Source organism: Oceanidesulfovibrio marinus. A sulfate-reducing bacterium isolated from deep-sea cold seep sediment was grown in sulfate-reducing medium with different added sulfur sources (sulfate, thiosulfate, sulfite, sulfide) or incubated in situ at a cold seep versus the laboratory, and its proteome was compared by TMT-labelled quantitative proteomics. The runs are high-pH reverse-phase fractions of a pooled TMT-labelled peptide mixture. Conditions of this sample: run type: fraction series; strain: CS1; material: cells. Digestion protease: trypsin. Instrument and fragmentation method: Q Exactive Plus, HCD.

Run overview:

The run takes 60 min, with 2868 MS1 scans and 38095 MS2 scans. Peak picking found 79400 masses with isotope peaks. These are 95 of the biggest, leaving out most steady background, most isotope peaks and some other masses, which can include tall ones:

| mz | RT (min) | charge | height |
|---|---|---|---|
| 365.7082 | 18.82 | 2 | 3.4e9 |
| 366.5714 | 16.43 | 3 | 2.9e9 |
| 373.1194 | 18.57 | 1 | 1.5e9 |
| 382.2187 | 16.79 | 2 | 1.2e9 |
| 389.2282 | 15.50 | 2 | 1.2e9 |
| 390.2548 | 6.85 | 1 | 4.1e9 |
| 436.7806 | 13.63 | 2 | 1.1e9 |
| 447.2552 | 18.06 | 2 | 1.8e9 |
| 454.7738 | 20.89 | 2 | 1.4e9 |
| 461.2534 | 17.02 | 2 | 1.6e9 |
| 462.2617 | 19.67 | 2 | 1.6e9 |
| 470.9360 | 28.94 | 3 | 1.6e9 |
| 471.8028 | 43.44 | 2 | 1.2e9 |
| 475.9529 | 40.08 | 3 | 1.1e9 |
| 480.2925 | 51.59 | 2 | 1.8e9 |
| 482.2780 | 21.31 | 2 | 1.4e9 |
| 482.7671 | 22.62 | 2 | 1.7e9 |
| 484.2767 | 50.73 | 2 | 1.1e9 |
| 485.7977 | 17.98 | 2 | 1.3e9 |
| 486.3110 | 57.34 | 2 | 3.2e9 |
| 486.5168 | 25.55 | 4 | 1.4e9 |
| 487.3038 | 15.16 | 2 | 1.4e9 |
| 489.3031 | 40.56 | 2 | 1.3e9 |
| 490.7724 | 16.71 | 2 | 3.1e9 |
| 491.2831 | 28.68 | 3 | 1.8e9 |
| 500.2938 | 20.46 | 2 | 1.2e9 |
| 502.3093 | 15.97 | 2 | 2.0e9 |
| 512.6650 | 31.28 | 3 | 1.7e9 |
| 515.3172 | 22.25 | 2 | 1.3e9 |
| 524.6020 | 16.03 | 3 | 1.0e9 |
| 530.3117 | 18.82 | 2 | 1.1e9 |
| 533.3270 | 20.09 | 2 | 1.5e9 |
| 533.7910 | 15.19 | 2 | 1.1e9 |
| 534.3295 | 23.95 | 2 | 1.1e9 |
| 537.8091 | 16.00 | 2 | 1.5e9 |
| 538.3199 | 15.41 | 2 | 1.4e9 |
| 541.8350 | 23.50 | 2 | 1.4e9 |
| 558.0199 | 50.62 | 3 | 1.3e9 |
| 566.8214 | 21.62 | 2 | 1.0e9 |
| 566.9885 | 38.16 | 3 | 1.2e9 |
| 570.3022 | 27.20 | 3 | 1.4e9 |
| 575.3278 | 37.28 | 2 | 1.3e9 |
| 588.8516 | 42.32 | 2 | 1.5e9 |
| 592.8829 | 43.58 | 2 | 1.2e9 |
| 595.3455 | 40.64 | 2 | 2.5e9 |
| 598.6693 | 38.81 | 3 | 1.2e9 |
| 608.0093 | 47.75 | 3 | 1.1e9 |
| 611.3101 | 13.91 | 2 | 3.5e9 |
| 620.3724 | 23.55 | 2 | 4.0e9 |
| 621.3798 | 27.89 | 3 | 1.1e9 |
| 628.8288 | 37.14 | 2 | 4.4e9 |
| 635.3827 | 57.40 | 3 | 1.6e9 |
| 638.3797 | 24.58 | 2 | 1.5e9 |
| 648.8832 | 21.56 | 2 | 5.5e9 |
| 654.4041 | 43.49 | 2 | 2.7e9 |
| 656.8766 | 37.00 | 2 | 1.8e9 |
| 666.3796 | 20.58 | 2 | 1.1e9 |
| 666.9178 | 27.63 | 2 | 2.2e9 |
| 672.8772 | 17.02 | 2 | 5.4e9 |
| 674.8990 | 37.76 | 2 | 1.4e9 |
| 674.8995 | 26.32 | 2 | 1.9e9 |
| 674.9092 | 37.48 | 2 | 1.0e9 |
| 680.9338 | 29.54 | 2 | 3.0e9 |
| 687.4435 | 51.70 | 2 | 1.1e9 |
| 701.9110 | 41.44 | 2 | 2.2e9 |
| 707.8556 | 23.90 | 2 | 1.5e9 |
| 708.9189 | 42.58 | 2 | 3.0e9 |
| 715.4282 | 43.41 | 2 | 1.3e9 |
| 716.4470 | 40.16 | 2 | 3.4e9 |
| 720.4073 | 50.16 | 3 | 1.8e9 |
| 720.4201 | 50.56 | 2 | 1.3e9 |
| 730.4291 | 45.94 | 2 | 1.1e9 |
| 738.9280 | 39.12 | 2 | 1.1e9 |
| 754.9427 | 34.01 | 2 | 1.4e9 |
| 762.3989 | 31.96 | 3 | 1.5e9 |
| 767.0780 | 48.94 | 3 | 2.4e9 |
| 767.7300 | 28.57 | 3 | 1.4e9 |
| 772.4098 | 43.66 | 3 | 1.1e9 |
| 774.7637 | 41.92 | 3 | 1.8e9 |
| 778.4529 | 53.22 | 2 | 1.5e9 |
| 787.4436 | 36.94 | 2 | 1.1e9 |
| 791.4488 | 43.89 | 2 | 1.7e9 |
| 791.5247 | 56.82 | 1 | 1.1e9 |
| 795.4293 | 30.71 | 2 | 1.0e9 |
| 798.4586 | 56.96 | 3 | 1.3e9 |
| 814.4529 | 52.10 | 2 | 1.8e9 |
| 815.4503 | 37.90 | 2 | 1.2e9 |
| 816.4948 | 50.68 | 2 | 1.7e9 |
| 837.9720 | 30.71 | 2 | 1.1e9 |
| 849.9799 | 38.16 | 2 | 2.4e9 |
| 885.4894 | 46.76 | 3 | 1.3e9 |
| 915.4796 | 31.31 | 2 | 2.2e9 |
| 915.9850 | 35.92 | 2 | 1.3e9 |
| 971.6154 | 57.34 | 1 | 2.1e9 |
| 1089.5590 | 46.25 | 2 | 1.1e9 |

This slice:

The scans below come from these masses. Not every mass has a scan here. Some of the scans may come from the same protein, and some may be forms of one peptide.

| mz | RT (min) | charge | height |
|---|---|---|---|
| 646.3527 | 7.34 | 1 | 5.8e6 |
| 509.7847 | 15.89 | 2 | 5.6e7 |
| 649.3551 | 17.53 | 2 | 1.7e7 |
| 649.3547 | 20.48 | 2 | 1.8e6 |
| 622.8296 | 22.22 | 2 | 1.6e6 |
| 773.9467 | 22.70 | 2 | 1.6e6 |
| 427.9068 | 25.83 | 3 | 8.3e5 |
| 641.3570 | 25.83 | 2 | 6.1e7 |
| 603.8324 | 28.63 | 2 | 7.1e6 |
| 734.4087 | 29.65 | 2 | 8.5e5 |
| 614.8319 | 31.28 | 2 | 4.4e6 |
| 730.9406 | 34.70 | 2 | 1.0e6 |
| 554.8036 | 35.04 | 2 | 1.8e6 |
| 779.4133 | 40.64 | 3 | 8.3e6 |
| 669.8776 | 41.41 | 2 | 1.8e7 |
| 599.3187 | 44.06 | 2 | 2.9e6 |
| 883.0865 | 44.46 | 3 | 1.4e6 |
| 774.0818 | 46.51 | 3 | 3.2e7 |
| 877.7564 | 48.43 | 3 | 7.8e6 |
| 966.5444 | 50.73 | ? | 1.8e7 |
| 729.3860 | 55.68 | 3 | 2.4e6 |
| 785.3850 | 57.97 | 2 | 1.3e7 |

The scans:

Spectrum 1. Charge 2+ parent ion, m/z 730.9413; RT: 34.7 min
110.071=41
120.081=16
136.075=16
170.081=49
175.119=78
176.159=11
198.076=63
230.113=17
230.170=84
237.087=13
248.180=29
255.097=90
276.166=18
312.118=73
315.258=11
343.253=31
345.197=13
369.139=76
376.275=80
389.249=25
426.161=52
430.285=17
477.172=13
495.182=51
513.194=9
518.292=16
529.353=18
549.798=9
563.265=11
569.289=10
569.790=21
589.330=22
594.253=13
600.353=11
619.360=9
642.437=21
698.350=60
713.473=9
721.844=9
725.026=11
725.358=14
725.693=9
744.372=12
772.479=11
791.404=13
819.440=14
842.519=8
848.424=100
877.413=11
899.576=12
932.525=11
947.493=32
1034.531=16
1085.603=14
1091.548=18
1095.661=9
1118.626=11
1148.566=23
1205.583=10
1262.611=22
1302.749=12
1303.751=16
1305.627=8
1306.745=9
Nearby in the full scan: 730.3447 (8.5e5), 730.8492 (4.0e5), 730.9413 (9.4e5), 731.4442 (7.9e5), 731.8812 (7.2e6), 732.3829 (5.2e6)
Match: (tmt)-LSVIAEQDK(tmt)
Certainty: 99%
Annotated peaks: 376.275 -> y1, 619.360 -> y3, 819.440 -> y5, 932.525 -> y6, 1118.626 -> y8, 343.253 -> b1, 430.285 -> b2, 529.353 -> b3, 642.437 -> b4, 713.473 -> b5, 842.519 -> b6, 1085.603 -> b8, 315.258 -> a1, 230.170 -> cleaved tag

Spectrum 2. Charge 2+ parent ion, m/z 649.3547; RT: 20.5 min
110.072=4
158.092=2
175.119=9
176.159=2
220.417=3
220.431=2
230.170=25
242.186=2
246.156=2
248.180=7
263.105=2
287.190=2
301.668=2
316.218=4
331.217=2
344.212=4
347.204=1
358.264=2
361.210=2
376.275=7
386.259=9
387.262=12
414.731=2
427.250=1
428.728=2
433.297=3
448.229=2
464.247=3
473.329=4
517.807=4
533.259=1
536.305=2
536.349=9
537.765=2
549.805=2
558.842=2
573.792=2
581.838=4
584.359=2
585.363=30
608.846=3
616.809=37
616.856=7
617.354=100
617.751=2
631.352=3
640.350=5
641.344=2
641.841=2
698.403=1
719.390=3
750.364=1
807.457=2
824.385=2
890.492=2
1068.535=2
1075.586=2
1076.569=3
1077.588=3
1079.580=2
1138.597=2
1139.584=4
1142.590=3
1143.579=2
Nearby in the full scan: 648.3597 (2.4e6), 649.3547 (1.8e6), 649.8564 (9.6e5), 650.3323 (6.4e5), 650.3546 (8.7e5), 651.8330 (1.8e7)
Match: (tmt)-NM(ox)ASLC(cam)K(tmt)
Certainty: 90%
Annotated peaks: 376.275 -> y1, 536.305 -> y2, 807.457 -> y5, 344.212 -> b1, 358.264 -> y1-H2O, 719.390 -> y4-NH3, 890.492 -> y6-CH4SO, 427.250 -> b2-CH4SO, 698.403 -> b5-CH4SO, 316.218 -> a1, 617.354 -> parent-CH4SO++, 640.350 -> parent-H2O++, 230.170 -> cleaved tag

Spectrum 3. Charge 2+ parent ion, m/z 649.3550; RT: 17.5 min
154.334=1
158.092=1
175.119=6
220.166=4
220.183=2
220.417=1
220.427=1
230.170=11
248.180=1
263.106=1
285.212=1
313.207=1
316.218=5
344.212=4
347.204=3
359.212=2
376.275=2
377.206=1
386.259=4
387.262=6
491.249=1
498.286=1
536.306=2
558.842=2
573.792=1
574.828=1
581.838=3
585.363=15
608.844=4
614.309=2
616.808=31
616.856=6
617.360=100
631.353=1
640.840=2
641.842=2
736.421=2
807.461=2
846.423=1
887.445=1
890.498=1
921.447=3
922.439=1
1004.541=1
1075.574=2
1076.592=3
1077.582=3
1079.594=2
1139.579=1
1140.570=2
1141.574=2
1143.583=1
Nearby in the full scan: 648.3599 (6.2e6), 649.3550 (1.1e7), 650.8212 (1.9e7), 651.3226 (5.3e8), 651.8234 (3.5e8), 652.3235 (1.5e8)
The same precursor as scan 2, but 3 min earlier. The peaks in common include that scan's b1, y1, y2 and y5.
Match: (tmt)-NM(ox)ASLC(cam)K(tmt)
Certainty: 90%
Annotated peaks: 376.275 -> y1, 536.306 -> y2, 736.421 -> y4, 807.461 -> y5, 344.212 -> b1, 491.249 -> b2, 922.439 -> b6, 890.498 -> y6-CH4SO, 498.286 -> b3-CH4SO, 316.218 -> a1, 640.840 -> parent-NH3++, 230.170 -> cleaved tag

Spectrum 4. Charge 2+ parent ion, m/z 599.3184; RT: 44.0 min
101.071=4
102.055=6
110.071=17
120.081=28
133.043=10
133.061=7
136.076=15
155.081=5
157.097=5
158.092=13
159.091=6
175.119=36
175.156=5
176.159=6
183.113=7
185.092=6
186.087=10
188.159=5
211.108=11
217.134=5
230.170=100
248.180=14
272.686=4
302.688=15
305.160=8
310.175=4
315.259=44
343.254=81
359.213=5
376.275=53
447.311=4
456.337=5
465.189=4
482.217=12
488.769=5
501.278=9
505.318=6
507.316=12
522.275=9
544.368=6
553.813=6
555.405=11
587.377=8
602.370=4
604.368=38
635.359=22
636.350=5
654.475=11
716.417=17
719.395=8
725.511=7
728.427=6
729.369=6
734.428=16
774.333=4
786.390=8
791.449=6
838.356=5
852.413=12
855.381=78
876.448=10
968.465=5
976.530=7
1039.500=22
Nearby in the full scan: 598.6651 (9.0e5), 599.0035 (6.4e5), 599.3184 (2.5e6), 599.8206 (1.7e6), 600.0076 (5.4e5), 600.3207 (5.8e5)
Match: (tmt)-LPFEC(cam)FR
Certainty: 98%
Annotated peaks: 175.119 -> y1, 482.217 -> y3, 855.381 -> y6, 343.254 -> b1, 587.377 -> b3, 716.417 -> b4, 876.448 -> b5, 158.092 -> y1-NH3, 305.160 -> y2-NH3, 465.189 -> y3-NH3, 838.356 -> y6-NH3, 315.259 -> a1, 102.055 -> E immonium, 120.081 -> F immonium, 133.043 -> C(cam) immonium, 230.170 -> cleaved tag

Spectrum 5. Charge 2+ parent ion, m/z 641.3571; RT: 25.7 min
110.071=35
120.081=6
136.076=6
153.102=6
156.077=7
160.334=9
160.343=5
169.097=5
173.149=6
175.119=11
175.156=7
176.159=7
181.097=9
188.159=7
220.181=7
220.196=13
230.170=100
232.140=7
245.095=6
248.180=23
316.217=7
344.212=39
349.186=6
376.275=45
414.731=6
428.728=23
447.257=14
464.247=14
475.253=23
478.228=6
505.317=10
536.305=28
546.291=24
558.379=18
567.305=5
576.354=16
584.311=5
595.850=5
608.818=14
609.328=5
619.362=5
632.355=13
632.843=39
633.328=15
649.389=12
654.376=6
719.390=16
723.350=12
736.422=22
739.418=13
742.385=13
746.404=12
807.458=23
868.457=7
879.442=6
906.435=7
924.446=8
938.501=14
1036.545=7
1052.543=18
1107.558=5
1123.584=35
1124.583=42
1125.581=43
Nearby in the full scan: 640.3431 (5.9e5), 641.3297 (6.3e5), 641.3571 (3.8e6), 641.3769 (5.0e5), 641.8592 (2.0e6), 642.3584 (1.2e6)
Relative to scan 2, this peptide measures about 16.00 Da lighter. Recurring here: scan 2's b1, y1, y2 and y5.
Match: (tmt)-NMASLC(cam)K(tmt)
Certainty: 99%
Annotated peaks: 376.275 -> y1, 536.305 -> y2, 649.389 -> y3, 736.422 -> y4, 807.458 -> y5, 938.501 -> y6, 344.212 -> b1, 475.253 -> b2, 546.291 -> b3, 633.328 -> b4, 746.404 -> b5, 906.435 -> b6, 719.390 -> y4-NH3, 316.217 -> a1, 447.257 -> a2, 632.355 -> parent-H2O++, 632.843 -> parent-NH3++, 230.170 -> cleaved tag

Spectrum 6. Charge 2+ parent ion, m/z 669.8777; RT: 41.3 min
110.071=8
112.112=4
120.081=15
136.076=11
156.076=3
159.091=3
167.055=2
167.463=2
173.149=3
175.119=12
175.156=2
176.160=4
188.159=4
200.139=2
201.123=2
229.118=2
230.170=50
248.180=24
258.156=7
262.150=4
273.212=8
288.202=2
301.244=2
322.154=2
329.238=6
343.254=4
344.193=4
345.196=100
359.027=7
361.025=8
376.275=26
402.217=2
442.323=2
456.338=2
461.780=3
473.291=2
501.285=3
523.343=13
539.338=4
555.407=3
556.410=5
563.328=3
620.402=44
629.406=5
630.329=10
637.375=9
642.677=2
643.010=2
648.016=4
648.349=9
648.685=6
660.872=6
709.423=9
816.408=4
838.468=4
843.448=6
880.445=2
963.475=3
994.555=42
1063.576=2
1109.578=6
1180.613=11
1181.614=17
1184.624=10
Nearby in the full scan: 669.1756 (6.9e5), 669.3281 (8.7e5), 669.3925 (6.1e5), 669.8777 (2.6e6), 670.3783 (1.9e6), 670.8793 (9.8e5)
Match: (tmt)-N(deam)GVEWFK(tmt)
Certainty: 99%
Annotated peaks: 376.275 -> y1, 523.343 -> y2, 709.423 -> y3, 838.468 -> y4, 994.555 -> y6, 345.196 -> b1, 402.217 -> b2, 501.285 -> b3, 630.329 -> b4, 816.408 -> b5, 963.475 -> b6, 473.291 -> a3, 660.872 -> parent-H2O++, 201.123 -> int VE-CO, 229.118 -> int VE, 120.081 -> F immonium, 159.091 -> W immonium, 230.170 -> cleaved tag

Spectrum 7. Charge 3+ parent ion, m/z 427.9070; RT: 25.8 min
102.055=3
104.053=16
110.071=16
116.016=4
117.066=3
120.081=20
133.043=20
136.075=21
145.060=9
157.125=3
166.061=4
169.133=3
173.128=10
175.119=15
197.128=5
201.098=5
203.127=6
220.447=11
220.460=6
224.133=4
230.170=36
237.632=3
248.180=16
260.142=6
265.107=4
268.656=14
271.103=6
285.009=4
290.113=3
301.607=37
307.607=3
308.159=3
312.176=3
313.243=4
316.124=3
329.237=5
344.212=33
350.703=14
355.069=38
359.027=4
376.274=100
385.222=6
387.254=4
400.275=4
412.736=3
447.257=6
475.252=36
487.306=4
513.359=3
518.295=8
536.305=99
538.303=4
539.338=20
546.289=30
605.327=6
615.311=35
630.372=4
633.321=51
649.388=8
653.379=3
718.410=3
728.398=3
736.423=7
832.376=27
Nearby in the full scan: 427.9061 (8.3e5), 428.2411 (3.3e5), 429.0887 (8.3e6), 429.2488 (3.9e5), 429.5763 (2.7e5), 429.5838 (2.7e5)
The same neutral mass as scan 5, in a different charge state and at about the same time. Recurring here: that scan's b1, b2, b3, b4, y1, y2, y3 and y4.
Match: (tmt)-NMASLC(cam)K(tmt)
Certainty: 99%
Annotated peaks: 376.274 -> y1, 536.305 -> y2, 268.656 -> y2++, 649.388 -> y3, 736.423 -> y4, 344.212 -> b1, 475.252 -> b2, 546.289 -> b3, 633.321 -> b4, 260.142 -> y2-NH3++, 718.410 -> y4-H2O, 615.311 -> b4-H2O, 728.398 -> b5-H2O, 447.257 -> a2, 518.295 -> a3, 605.327 -> a4, 104.053 -> M immonium, 133.043 -> C(cam) immonium, 230.170 -> cleaved tag

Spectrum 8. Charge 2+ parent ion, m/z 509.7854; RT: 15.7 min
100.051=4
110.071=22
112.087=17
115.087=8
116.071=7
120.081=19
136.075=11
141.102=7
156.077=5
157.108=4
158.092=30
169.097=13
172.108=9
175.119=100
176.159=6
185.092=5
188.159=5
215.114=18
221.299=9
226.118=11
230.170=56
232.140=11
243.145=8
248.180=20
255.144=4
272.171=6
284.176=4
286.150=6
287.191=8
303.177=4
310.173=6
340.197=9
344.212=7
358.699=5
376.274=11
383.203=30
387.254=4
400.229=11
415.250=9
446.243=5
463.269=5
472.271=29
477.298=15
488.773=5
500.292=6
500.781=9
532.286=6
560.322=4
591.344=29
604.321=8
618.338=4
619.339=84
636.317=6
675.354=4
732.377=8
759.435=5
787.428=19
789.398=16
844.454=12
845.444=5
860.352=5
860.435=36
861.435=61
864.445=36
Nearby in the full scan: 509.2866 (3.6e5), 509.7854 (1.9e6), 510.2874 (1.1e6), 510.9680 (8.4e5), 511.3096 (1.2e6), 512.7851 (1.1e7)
Match: (tmt)-GGAGFPAGR
Certainty: 99%
Annotated peaks: 175.119 -> y1, 232.140 -> y2, 303.177 -> y3, 400.229 -> y4, 604.321 -> y6, 675.354 -> y7, 732.377 -> y8, 287.191 -> b1, 344.212 -> b2, 415.250 -> b3, 472.271 -> b4, 619.339 -> b5, 787.428 -> b7, 844.454 -> b8, 157.108 -> y1-H2O, 158.092 -> y1-NH3, 215.114 -> y2-NH3, 286.150 -> y3-NH3, 383.203 -> y4-NH3, 387.254 -> a3, 591.344 -> a5, 759.435 -> a7, 500.781 -> parent-H2O++, 141.102 -> int PA-CO, 169.097 -> int PA, 226.118 -> int PAG, 112.087 -> R-NH3 immonium, 120.081 -> F immonium, 230.170 -> cleaved tag

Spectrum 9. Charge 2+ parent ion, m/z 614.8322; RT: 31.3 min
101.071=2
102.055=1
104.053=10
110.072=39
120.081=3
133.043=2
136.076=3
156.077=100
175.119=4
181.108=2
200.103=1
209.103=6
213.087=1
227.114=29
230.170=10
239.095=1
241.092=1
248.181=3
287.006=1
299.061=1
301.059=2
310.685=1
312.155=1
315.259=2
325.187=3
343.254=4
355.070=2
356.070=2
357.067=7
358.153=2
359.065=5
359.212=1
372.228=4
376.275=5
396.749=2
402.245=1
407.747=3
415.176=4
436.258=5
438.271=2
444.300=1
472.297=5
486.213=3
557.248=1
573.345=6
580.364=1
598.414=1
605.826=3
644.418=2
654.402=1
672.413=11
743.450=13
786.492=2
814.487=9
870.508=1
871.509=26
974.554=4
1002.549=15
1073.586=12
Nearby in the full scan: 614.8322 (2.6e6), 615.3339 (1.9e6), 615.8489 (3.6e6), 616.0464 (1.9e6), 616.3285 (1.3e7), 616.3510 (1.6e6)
Match: (tmt)-LETVAAGMAH
Certainty: 99%
Annotated peaks: 156.077 -> y1, 227.114 -> y2, 358.153 -> y3, 415.176 -> y4, 486.213 -> y5, 557.248 -> y6, 343.254 -> b1, 472.297 -> b2, 573.345 -> b3, 672.413 -> b4, 743.450 -> b5, 814.487 -> b6, 871.509 -> b7, 1002.549 -> b8, 1073.586 -> b9, 209.103 -> y2-H2O, 654.402 -> b4-H2O, 315.259 -> a1, 444.300 -> a2, 644.418 -> a4, 786.492 -> a6, 974.554 -> a8, 605.826 -> parent-H2O++, 200.103 -> int AAG, 102.055 -> E immonium, 104.053 -> M immonium, 110.072 -> H immonium, 230.170 -> cleaved tag

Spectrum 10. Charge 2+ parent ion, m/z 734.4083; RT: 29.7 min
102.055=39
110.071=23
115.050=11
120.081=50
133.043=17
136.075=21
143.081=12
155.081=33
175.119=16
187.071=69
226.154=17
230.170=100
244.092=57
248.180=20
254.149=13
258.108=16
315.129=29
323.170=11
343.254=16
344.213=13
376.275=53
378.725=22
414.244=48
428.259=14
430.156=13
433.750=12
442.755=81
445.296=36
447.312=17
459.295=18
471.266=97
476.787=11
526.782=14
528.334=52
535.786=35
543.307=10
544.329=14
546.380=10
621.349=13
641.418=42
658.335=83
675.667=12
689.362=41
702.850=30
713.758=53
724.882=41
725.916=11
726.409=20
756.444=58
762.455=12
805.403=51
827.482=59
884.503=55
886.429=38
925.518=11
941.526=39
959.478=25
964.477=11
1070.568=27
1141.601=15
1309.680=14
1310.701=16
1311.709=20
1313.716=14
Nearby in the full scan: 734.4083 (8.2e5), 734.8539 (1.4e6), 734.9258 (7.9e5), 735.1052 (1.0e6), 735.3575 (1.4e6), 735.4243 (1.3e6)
Match: (tmt)-LYDEVENK(tmt)
Certainty: 90%
Annotated peaks: 376.275 -> y1, 343.254 -> b1, 621.349 -> b3, 102.055 -> E immonium, 136.075 -> Y immonium, 230.170 -> cleaved tag

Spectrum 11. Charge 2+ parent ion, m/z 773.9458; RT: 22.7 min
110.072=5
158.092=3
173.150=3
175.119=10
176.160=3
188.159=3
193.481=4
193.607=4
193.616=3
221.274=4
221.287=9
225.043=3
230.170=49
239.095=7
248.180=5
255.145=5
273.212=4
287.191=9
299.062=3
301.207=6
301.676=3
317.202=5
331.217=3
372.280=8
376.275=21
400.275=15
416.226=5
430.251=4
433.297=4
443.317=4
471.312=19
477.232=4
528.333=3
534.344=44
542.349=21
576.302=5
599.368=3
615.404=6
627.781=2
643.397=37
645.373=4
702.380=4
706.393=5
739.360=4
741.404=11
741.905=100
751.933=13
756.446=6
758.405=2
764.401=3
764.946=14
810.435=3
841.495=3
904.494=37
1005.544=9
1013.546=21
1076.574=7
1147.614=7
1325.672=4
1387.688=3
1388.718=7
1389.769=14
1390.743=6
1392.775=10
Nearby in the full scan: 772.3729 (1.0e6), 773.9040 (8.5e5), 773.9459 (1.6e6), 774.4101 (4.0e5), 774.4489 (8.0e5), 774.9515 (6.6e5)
Match: (tmt)-GLAATPTGDGTK(tmt)
Certainty: 98%
Annotated peaks: 376.275 -> y1, 534.344 -> y3, 706.393 -> y5, 904.494 -> y7, 1005.544 -> y8, 1076.574 -> y9, 1147.614 -> y10, 287.191 -> b1, 400.275 -> b2, 471.312 -> b3, 542.349 -> b4, 643.397 -> b5, 841.495 -> b7, 1013.546 -> b9, 372.280 -> a2, 443.317 -> a3, 615.404 -> a5, 764.946 -> parent-H2O++, 230.170 -> cleaved tag

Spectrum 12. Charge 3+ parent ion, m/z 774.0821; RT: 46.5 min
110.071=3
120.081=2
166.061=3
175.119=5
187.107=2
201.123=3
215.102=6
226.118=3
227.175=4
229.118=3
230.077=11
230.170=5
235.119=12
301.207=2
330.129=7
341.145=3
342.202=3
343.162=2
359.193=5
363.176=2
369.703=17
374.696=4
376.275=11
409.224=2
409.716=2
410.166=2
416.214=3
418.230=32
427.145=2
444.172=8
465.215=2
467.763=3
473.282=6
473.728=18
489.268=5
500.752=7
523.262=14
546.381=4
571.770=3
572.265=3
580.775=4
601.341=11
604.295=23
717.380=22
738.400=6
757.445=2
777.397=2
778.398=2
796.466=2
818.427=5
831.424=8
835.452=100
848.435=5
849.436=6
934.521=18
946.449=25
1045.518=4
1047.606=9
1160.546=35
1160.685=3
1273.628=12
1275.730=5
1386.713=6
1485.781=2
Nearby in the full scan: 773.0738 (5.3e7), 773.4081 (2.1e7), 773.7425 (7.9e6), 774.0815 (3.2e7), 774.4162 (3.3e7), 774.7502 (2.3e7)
Match: (tmt)-AGMDINDVDLLVPHQANLR
Certainty: 99%
Annotated peaks: 175.119 -> y1, 473.282 -> y4, 601.341 -> y5, 738.400 -> y6, 369.703 -> y6++, 835.452 -> y7, 418.230 -> y7++, 934.521 -> y8, 467.763 -> y8++, 1047.606 -> y9, 1160.685 -> y10, 301.207 -> b1, 489.268 -> b3, 604.295 -> b4, 717.380 -> b5, 831.424 -> b6, 946.449 -> b7, 1045.518 -> b8, 1160.546 -> b9, 1273.628 -> b10, 1386.713 -> b11, 1485.781 -> b12, 818.427 -> y7-NH3, 409.716 -> y7-NH3++, 187.107 -> int DV-CO, 201.123 -> int DI-CO, 215.102 -> int DV, 227.175 -> int LL, 229.118 -> int DI, 230.077 -> int ND, 235.119 -> int PH, 330.129 -> int DVD, 342.202 -> int DLL, 343.162 -> int DIN, 363.176 -> int PHQ, 444.172 -> int NDVD, 110.071 -> H immonium, 230.170 -> cleaved tag

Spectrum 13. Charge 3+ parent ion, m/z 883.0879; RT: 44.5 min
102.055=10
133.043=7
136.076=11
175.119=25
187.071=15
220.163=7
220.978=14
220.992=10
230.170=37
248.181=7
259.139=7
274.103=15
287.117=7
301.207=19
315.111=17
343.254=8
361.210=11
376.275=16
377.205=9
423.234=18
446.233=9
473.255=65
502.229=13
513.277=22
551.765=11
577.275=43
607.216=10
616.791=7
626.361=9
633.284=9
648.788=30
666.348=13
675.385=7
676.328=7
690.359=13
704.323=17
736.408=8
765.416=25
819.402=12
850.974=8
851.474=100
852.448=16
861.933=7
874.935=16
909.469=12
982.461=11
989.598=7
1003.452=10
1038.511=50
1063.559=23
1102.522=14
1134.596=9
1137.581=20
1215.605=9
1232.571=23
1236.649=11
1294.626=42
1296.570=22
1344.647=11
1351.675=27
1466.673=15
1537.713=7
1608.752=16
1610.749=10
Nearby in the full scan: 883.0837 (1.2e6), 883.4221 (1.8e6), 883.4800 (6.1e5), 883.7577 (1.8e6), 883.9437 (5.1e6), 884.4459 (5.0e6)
Match: (tmt)-LYC(cam)VSGEVVDPGC(cam)YELPM(ox)GTR
Certainty: 99%
Annotated peaks: 175.119 -> y1, 577.275 -> y5, 690.359 -> y6, 819.402 -> y7, 982.461 -> y8, 1296.570 -> y11, 648.788 -> y11++, 343.254 -> b1, 666.348 -> b3, 765.416 -> b4, 852.448 -> b5, 909.469 -> b6, 1038.511 -> b7, 1137.581 -> b8, 1236.649 -> b9, 1351.675 -> b10, 259.139 -> y2-NH3, 513.277 -> y5-CH4SO, 626.361 -> y6-CH4SO, 1232.571 -> y11-CH4SO, 616.791 -> y11-CH4SO++, 274.103 -> int SGE, 315.111 -> int PGC(cam), 607.216 -> int PGC(cam)YE, 102.055 -> E immonium, 133.043 -> C(cam) immonium, 136.076 -> Y immonium, 230.170 -> cleaved tag
Likely co-fragmented peptide: (tmt)-AGDC(cam)APMAVIEFTR/2 at m/z 883.94, with 423.234 -> y3, 473.255 -> b3, 633.284 -> b4, 704.323 -> b5, 1003.452 -> b8, 1063.559 -> y9, 1102.522 -> b9, 1134.596 -> y10, 1215.605 -> b10, 1294.626 -> y11, 1344.647 -> b11, 1466.673 -> y13

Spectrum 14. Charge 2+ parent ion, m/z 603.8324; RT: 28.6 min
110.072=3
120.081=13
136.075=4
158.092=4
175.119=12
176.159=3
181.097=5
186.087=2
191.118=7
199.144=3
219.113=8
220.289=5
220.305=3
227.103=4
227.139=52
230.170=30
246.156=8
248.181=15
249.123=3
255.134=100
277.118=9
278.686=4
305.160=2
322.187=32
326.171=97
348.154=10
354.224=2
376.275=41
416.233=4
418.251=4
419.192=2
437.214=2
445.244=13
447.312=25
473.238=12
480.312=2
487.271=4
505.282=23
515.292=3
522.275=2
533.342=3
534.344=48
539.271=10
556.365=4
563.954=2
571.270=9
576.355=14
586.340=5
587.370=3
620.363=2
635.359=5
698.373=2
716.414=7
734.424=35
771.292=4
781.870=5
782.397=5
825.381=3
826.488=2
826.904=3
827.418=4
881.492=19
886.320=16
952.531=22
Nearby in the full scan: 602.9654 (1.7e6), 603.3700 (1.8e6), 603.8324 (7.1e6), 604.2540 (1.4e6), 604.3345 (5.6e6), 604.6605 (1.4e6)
Match: no reliable match

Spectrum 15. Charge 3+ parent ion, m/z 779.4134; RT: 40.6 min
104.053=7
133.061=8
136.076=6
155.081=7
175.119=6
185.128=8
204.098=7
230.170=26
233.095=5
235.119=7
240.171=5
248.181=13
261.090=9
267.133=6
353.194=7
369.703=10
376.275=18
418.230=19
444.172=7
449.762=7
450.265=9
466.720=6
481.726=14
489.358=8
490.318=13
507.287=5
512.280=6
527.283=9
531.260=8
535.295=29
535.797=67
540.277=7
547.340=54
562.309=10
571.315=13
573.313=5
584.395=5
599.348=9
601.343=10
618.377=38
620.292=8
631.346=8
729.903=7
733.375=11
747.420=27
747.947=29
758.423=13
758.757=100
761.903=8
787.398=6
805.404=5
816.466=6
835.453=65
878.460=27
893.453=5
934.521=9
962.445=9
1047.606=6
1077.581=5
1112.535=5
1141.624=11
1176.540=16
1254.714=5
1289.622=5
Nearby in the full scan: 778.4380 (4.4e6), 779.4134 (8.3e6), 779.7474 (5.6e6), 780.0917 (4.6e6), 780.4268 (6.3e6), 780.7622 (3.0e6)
Relative to scan 12, this peptide measures about 15.99 Da heavier. Shared peaks include scan 12's y1, y5, y6++, y7, y7++, y8 and y9. Moved by the same mass: scan 12's b4 to 620.292, b5 to 733.375, b7 to 962.445, b9 to 1176.540, b10 to 1289.622.
Match: (tmt)-AGM(ox)DINDVDLLVPHQANLR
Certainty: 99%
Annotated peaks: 175.119 -> y1, 601.343 -> y5, 369.703 -> y6++, 835.453 -> y7, 418.230 -> y7++, 934.521 -> y8, 1047.606 -> y9, 620.292 -> b4, 733.375 -> b5, 962.445 -> b7, 1176.540 -> b9, 1289.622 -> b10, 1112.535 -> b9-CH4SO, 104.053 -> M immonium, 230.170 -> cleaved tag

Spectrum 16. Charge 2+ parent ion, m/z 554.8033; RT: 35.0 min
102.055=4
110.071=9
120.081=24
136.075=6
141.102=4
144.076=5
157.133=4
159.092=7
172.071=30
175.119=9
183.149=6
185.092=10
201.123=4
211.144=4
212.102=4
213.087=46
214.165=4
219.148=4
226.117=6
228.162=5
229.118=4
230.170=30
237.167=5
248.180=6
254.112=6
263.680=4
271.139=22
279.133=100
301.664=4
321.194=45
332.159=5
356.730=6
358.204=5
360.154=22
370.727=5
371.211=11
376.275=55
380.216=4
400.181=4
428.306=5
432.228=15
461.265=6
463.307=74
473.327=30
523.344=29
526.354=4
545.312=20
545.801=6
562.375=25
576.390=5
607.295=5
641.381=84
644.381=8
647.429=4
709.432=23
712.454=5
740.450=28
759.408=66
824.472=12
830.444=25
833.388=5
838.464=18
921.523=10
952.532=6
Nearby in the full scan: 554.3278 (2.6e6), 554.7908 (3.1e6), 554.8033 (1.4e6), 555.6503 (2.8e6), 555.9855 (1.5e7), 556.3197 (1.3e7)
Relative to scan 6, the neutral mass is about 230.15 Da lighter. Shared peaks include that scan's y1, y2 and y4. Shifted by that mass: scan 6's b2 to 172.071, b3 to 271.139, b4 to 400.181.
Match: NGVEWFK(tmt)
Certainty: 98%
Annotated peaks: 376.275 -> y1, 523.344 -> y2, 838.464 -> y4, 172.071 -> b2, 271.139 -> b3, 400.181 -> b4, 254.112 -> b3-NH3, 144.076 -> a2, 545.801 -> parent-H2O++, 102.055 -> E immonium, 120.081 -> F immonium, 159.092 -> W immonium, 230.170 -> cleaved tag

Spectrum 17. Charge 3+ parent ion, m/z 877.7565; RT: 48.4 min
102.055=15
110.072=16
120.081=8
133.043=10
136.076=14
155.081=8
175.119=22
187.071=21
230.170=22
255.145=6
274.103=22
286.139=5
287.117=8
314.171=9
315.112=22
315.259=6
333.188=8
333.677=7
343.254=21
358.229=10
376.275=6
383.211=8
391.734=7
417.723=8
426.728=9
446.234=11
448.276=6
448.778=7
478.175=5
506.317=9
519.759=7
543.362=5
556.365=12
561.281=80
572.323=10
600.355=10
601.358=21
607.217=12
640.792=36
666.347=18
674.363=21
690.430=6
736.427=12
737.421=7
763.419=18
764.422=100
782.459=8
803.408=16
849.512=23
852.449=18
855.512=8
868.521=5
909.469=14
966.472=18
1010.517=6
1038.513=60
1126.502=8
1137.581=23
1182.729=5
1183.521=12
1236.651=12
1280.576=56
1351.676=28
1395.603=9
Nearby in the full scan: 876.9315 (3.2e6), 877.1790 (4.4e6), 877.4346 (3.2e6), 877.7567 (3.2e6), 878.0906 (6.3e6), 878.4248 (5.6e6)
Against scan 13, the neutral mass is about 15.99 Da lighter. The peaks in common include that scan's b3, b5, b6, b7, b8, b9, b10 and y1. Shifted by that mass: scan 13's y5 to 561.281, y6 to 674.363, y7 to 803.408, y8 to 966.472, y11 to 1280.576.
Match: (tmt)-LYC(cam)VSGEVVDPGC(cam)YELPMGTR
Certainty: 99%
Annotated peaks: 175.119 -> y1, 333.188 -> y3, 561.281 -> y5, 674.363 -> y6, 803.408 -> y7, 966.472 -> y8, 1126.502 -> y9, 1183.521 -> y10, 1280.576 -> y11, 640.792 -> y11++, 1395.603 -> y12, 343.254 -> b1, 506.317 -> b2, 666.347 -> b3, 852.449 -> b5, 909.469 -> b6, 1038.513 -> b7, 1137.581 -> b8, 1236.651 -> b9, 1351.676 -> b10, 315.259 -> a1, 1010.517 -> a7, 155.081 -> int PG, 187.071 -> int GE, 274.103 -> int SGE, 286.139 -> int GEV, 314.171 -> int VVD, 315.112 -> int PGC(cam), 478.175 -> int PGC(cam)Y, 607.217 -> int PGC(cam)YE, 102.055 -> E immonium, 133.043 -> C(cam) immonium, 136.076 -> Y immonium, 230.170 -> cleaved tag
Likely co-fragmented peptide: (tmt)-LVNPELAVFC(cam)HSGDGC(cam)NYGEGGNHFLAALR/4 at m/z 876.68, with 543.362 -> y5, 556.365 -> b3, 690.430 -> y6, 782.459 -> b5

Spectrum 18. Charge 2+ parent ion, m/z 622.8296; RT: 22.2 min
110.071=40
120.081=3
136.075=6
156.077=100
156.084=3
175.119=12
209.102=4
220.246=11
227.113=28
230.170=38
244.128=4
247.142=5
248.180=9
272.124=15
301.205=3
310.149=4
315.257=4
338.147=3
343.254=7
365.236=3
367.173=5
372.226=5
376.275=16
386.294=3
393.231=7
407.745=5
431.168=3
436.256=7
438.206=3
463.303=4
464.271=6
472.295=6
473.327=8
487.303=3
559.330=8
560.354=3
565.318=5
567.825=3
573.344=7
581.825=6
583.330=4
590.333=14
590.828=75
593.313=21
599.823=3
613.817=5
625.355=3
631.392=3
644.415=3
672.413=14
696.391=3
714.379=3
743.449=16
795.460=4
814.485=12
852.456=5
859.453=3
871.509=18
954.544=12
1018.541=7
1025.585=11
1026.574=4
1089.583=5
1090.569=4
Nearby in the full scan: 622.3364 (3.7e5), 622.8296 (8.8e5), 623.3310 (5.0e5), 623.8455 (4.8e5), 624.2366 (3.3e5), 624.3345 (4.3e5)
Relative to scan 9, this peptide measures about 15.99 Da heavier. Shared peaks include that scan's b2, b3, b4, b5, b6, b7, y1 and y2. Shifted by that mass: scan 9's b8 to 1018.541, b9 to 1089.583, y4 to 431.168.
Match: (tmt)-LETVAAGM(ox)AH
Certainty: 99%
Annotated peaks: 156.077 -> y1, 227.113 -> y2, 431.168 -> y4, 343.254 -> b1, 472.295 -> b2, 573.344 -> b3, 672.413 -> b4, 743.449 -> b5, 814.485 -> b6, 871.509 -> b7, 1018.541 -> b8, 1089.583 -> b9, 209.102 -> y2-H2O, 310.149 -> y3-CH4SO, 367.173 -> y4-CH4SO, 438.206 -> y5-CH4SO, 954.544 -> b8-CH4SO, 1025.585 -> b9-CH4SO, 315.257 -> a1, 644.415 -> a4, 590.828 -> parent-CH4SO++, 613.817 -> parent-H2O++, 110.071 -> H immonium, 230.170 -> cleaved tag

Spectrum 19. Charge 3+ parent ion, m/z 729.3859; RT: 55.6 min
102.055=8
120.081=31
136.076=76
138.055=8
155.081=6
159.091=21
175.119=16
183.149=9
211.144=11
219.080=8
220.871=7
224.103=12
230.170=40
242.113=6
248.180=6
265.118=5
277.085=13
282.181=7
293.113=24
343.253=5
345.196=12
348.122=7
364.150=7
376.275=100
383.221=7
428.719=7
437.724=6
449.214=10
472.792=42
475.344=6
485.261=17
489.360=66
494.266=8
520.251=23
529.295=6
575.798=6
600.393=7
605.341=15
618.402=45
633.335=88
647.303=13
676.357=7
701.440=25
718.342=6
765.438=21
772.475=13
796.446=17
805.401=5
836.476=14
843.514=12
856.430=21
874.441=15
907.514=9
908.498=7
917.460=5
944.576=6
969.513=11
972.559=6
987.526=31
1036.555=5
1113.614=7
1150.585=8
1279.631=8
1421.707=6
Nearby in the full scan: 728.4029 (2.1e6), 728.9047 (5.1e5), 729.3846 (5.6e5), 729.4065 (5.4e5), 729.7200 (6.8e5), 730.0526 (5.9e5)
Match: unassigned

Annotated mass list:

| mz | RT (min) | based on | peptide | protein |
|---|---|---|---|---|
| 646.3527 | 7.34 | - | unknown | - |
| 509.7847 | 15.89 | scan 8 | (tmt)-GGAGFPAGR | NADH-quinone oxidoreductase subunit F (A0A6P1ZG62) |
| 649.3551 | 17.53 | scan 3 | (tmt)-NM(ox)ASLC(cam)K(tmt) | fabH |
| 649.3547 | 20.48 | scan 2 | (tmt)-NM(ox)ASLC(cam)K(tmt) | fabH |
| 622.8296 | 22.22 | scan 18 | (tmt)-LETVAAGM(ox)AH | NADH-quinone oxidoreductase subunit F (A0A6P1ZG62) |
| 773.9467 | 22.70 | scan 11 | (tmt)-GLAATPTGDGTK(tmt) | NADH-quinone oxidoreductase subunit F (A0A6P1ZG62) |
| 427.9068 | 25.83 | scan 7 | (tmt)-NMASLC(cam)K(tmt) | fabH |
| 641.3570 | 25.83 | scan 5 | (tmt)-NMASLC(cam)K(tmt) | fabH |
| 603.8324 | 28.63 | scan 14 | unknown | - |
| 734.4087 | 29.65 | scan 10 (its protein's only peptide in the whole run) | (tmt)-LYDEVENK(tmt) | LysR family transcriptional regulator (A0ABX6NKS6) (rests on one peptide) |
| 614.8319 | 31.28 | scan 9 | (tmt)-LETVAAGMAH | NADH-quinone oxidoreductase subunit F (A0A6P1ZG62) |
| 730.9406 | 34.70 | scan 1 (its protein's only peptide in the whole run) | (tmt)-LSVIAEQDK(tmt) | HAMP domain-containing protein (A0A6P1ZFS9) (rests on one peptide) |
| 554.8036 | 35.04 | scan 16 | NGVEWFK(tmt) | NADH-quinone oxidoreductase subunit F (A0A6P1ZG62) |
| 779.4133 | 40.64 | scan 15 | (tmt)-AGM(ox)DINDVDLLVPHQANLR | fabH |
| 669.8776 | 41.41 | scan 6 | (tmt)-N(deam)GVEWFK(tmt) | NADH-quinone oxidoreductase subunit F (A0A6P1ZG62) |
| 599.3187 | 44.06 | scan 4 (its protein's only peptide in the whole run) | (tmt)-LPFEC(cam)FR | DUF1116 domain-containing protein (A0ABX6NA14) (rests on one peptide) |
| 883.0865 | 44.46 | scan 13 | (tmt)-LYC(cam)VSGEVVDPGC(cam)YELPM(ox)GTR | NADH-quinone oxidoreductase subunit F (A0A6P1ZG62) |
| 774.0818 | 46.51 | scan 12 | (tmt)-AGMDINDVDLLVPHQANLR | fabH |
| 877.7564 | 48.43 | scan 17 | (tmt)-LYC(cam)VSGEVVDPGC(cam)YELPMGTR | NADH-quinone oxidoreductase subunit F (A0A6P1ZG62) |
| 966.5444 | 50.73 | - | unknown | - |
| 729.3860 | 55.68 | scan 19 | unknown | - |
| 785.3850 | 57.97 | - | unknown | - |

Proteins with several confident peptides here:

- Scans 2, 3, 5, 7, 12 and 15: 2 peptides of Beta-ketoacyl-[acyl-carrier-protein] synthase III (fabH, A0ABX6NDF6). These scans cover residues 234-240 and 246-264 of its 332 residues.
- Scans 6, 8, 9, 11, 13, 16, 17 and 18: 5 peptides of NADH-quinone oxidoreductase subunit F (DQK91_11055, A0A6P1ZG62). These scans cover residues 56-64, 222-261 and 376-385 of its 439 residues.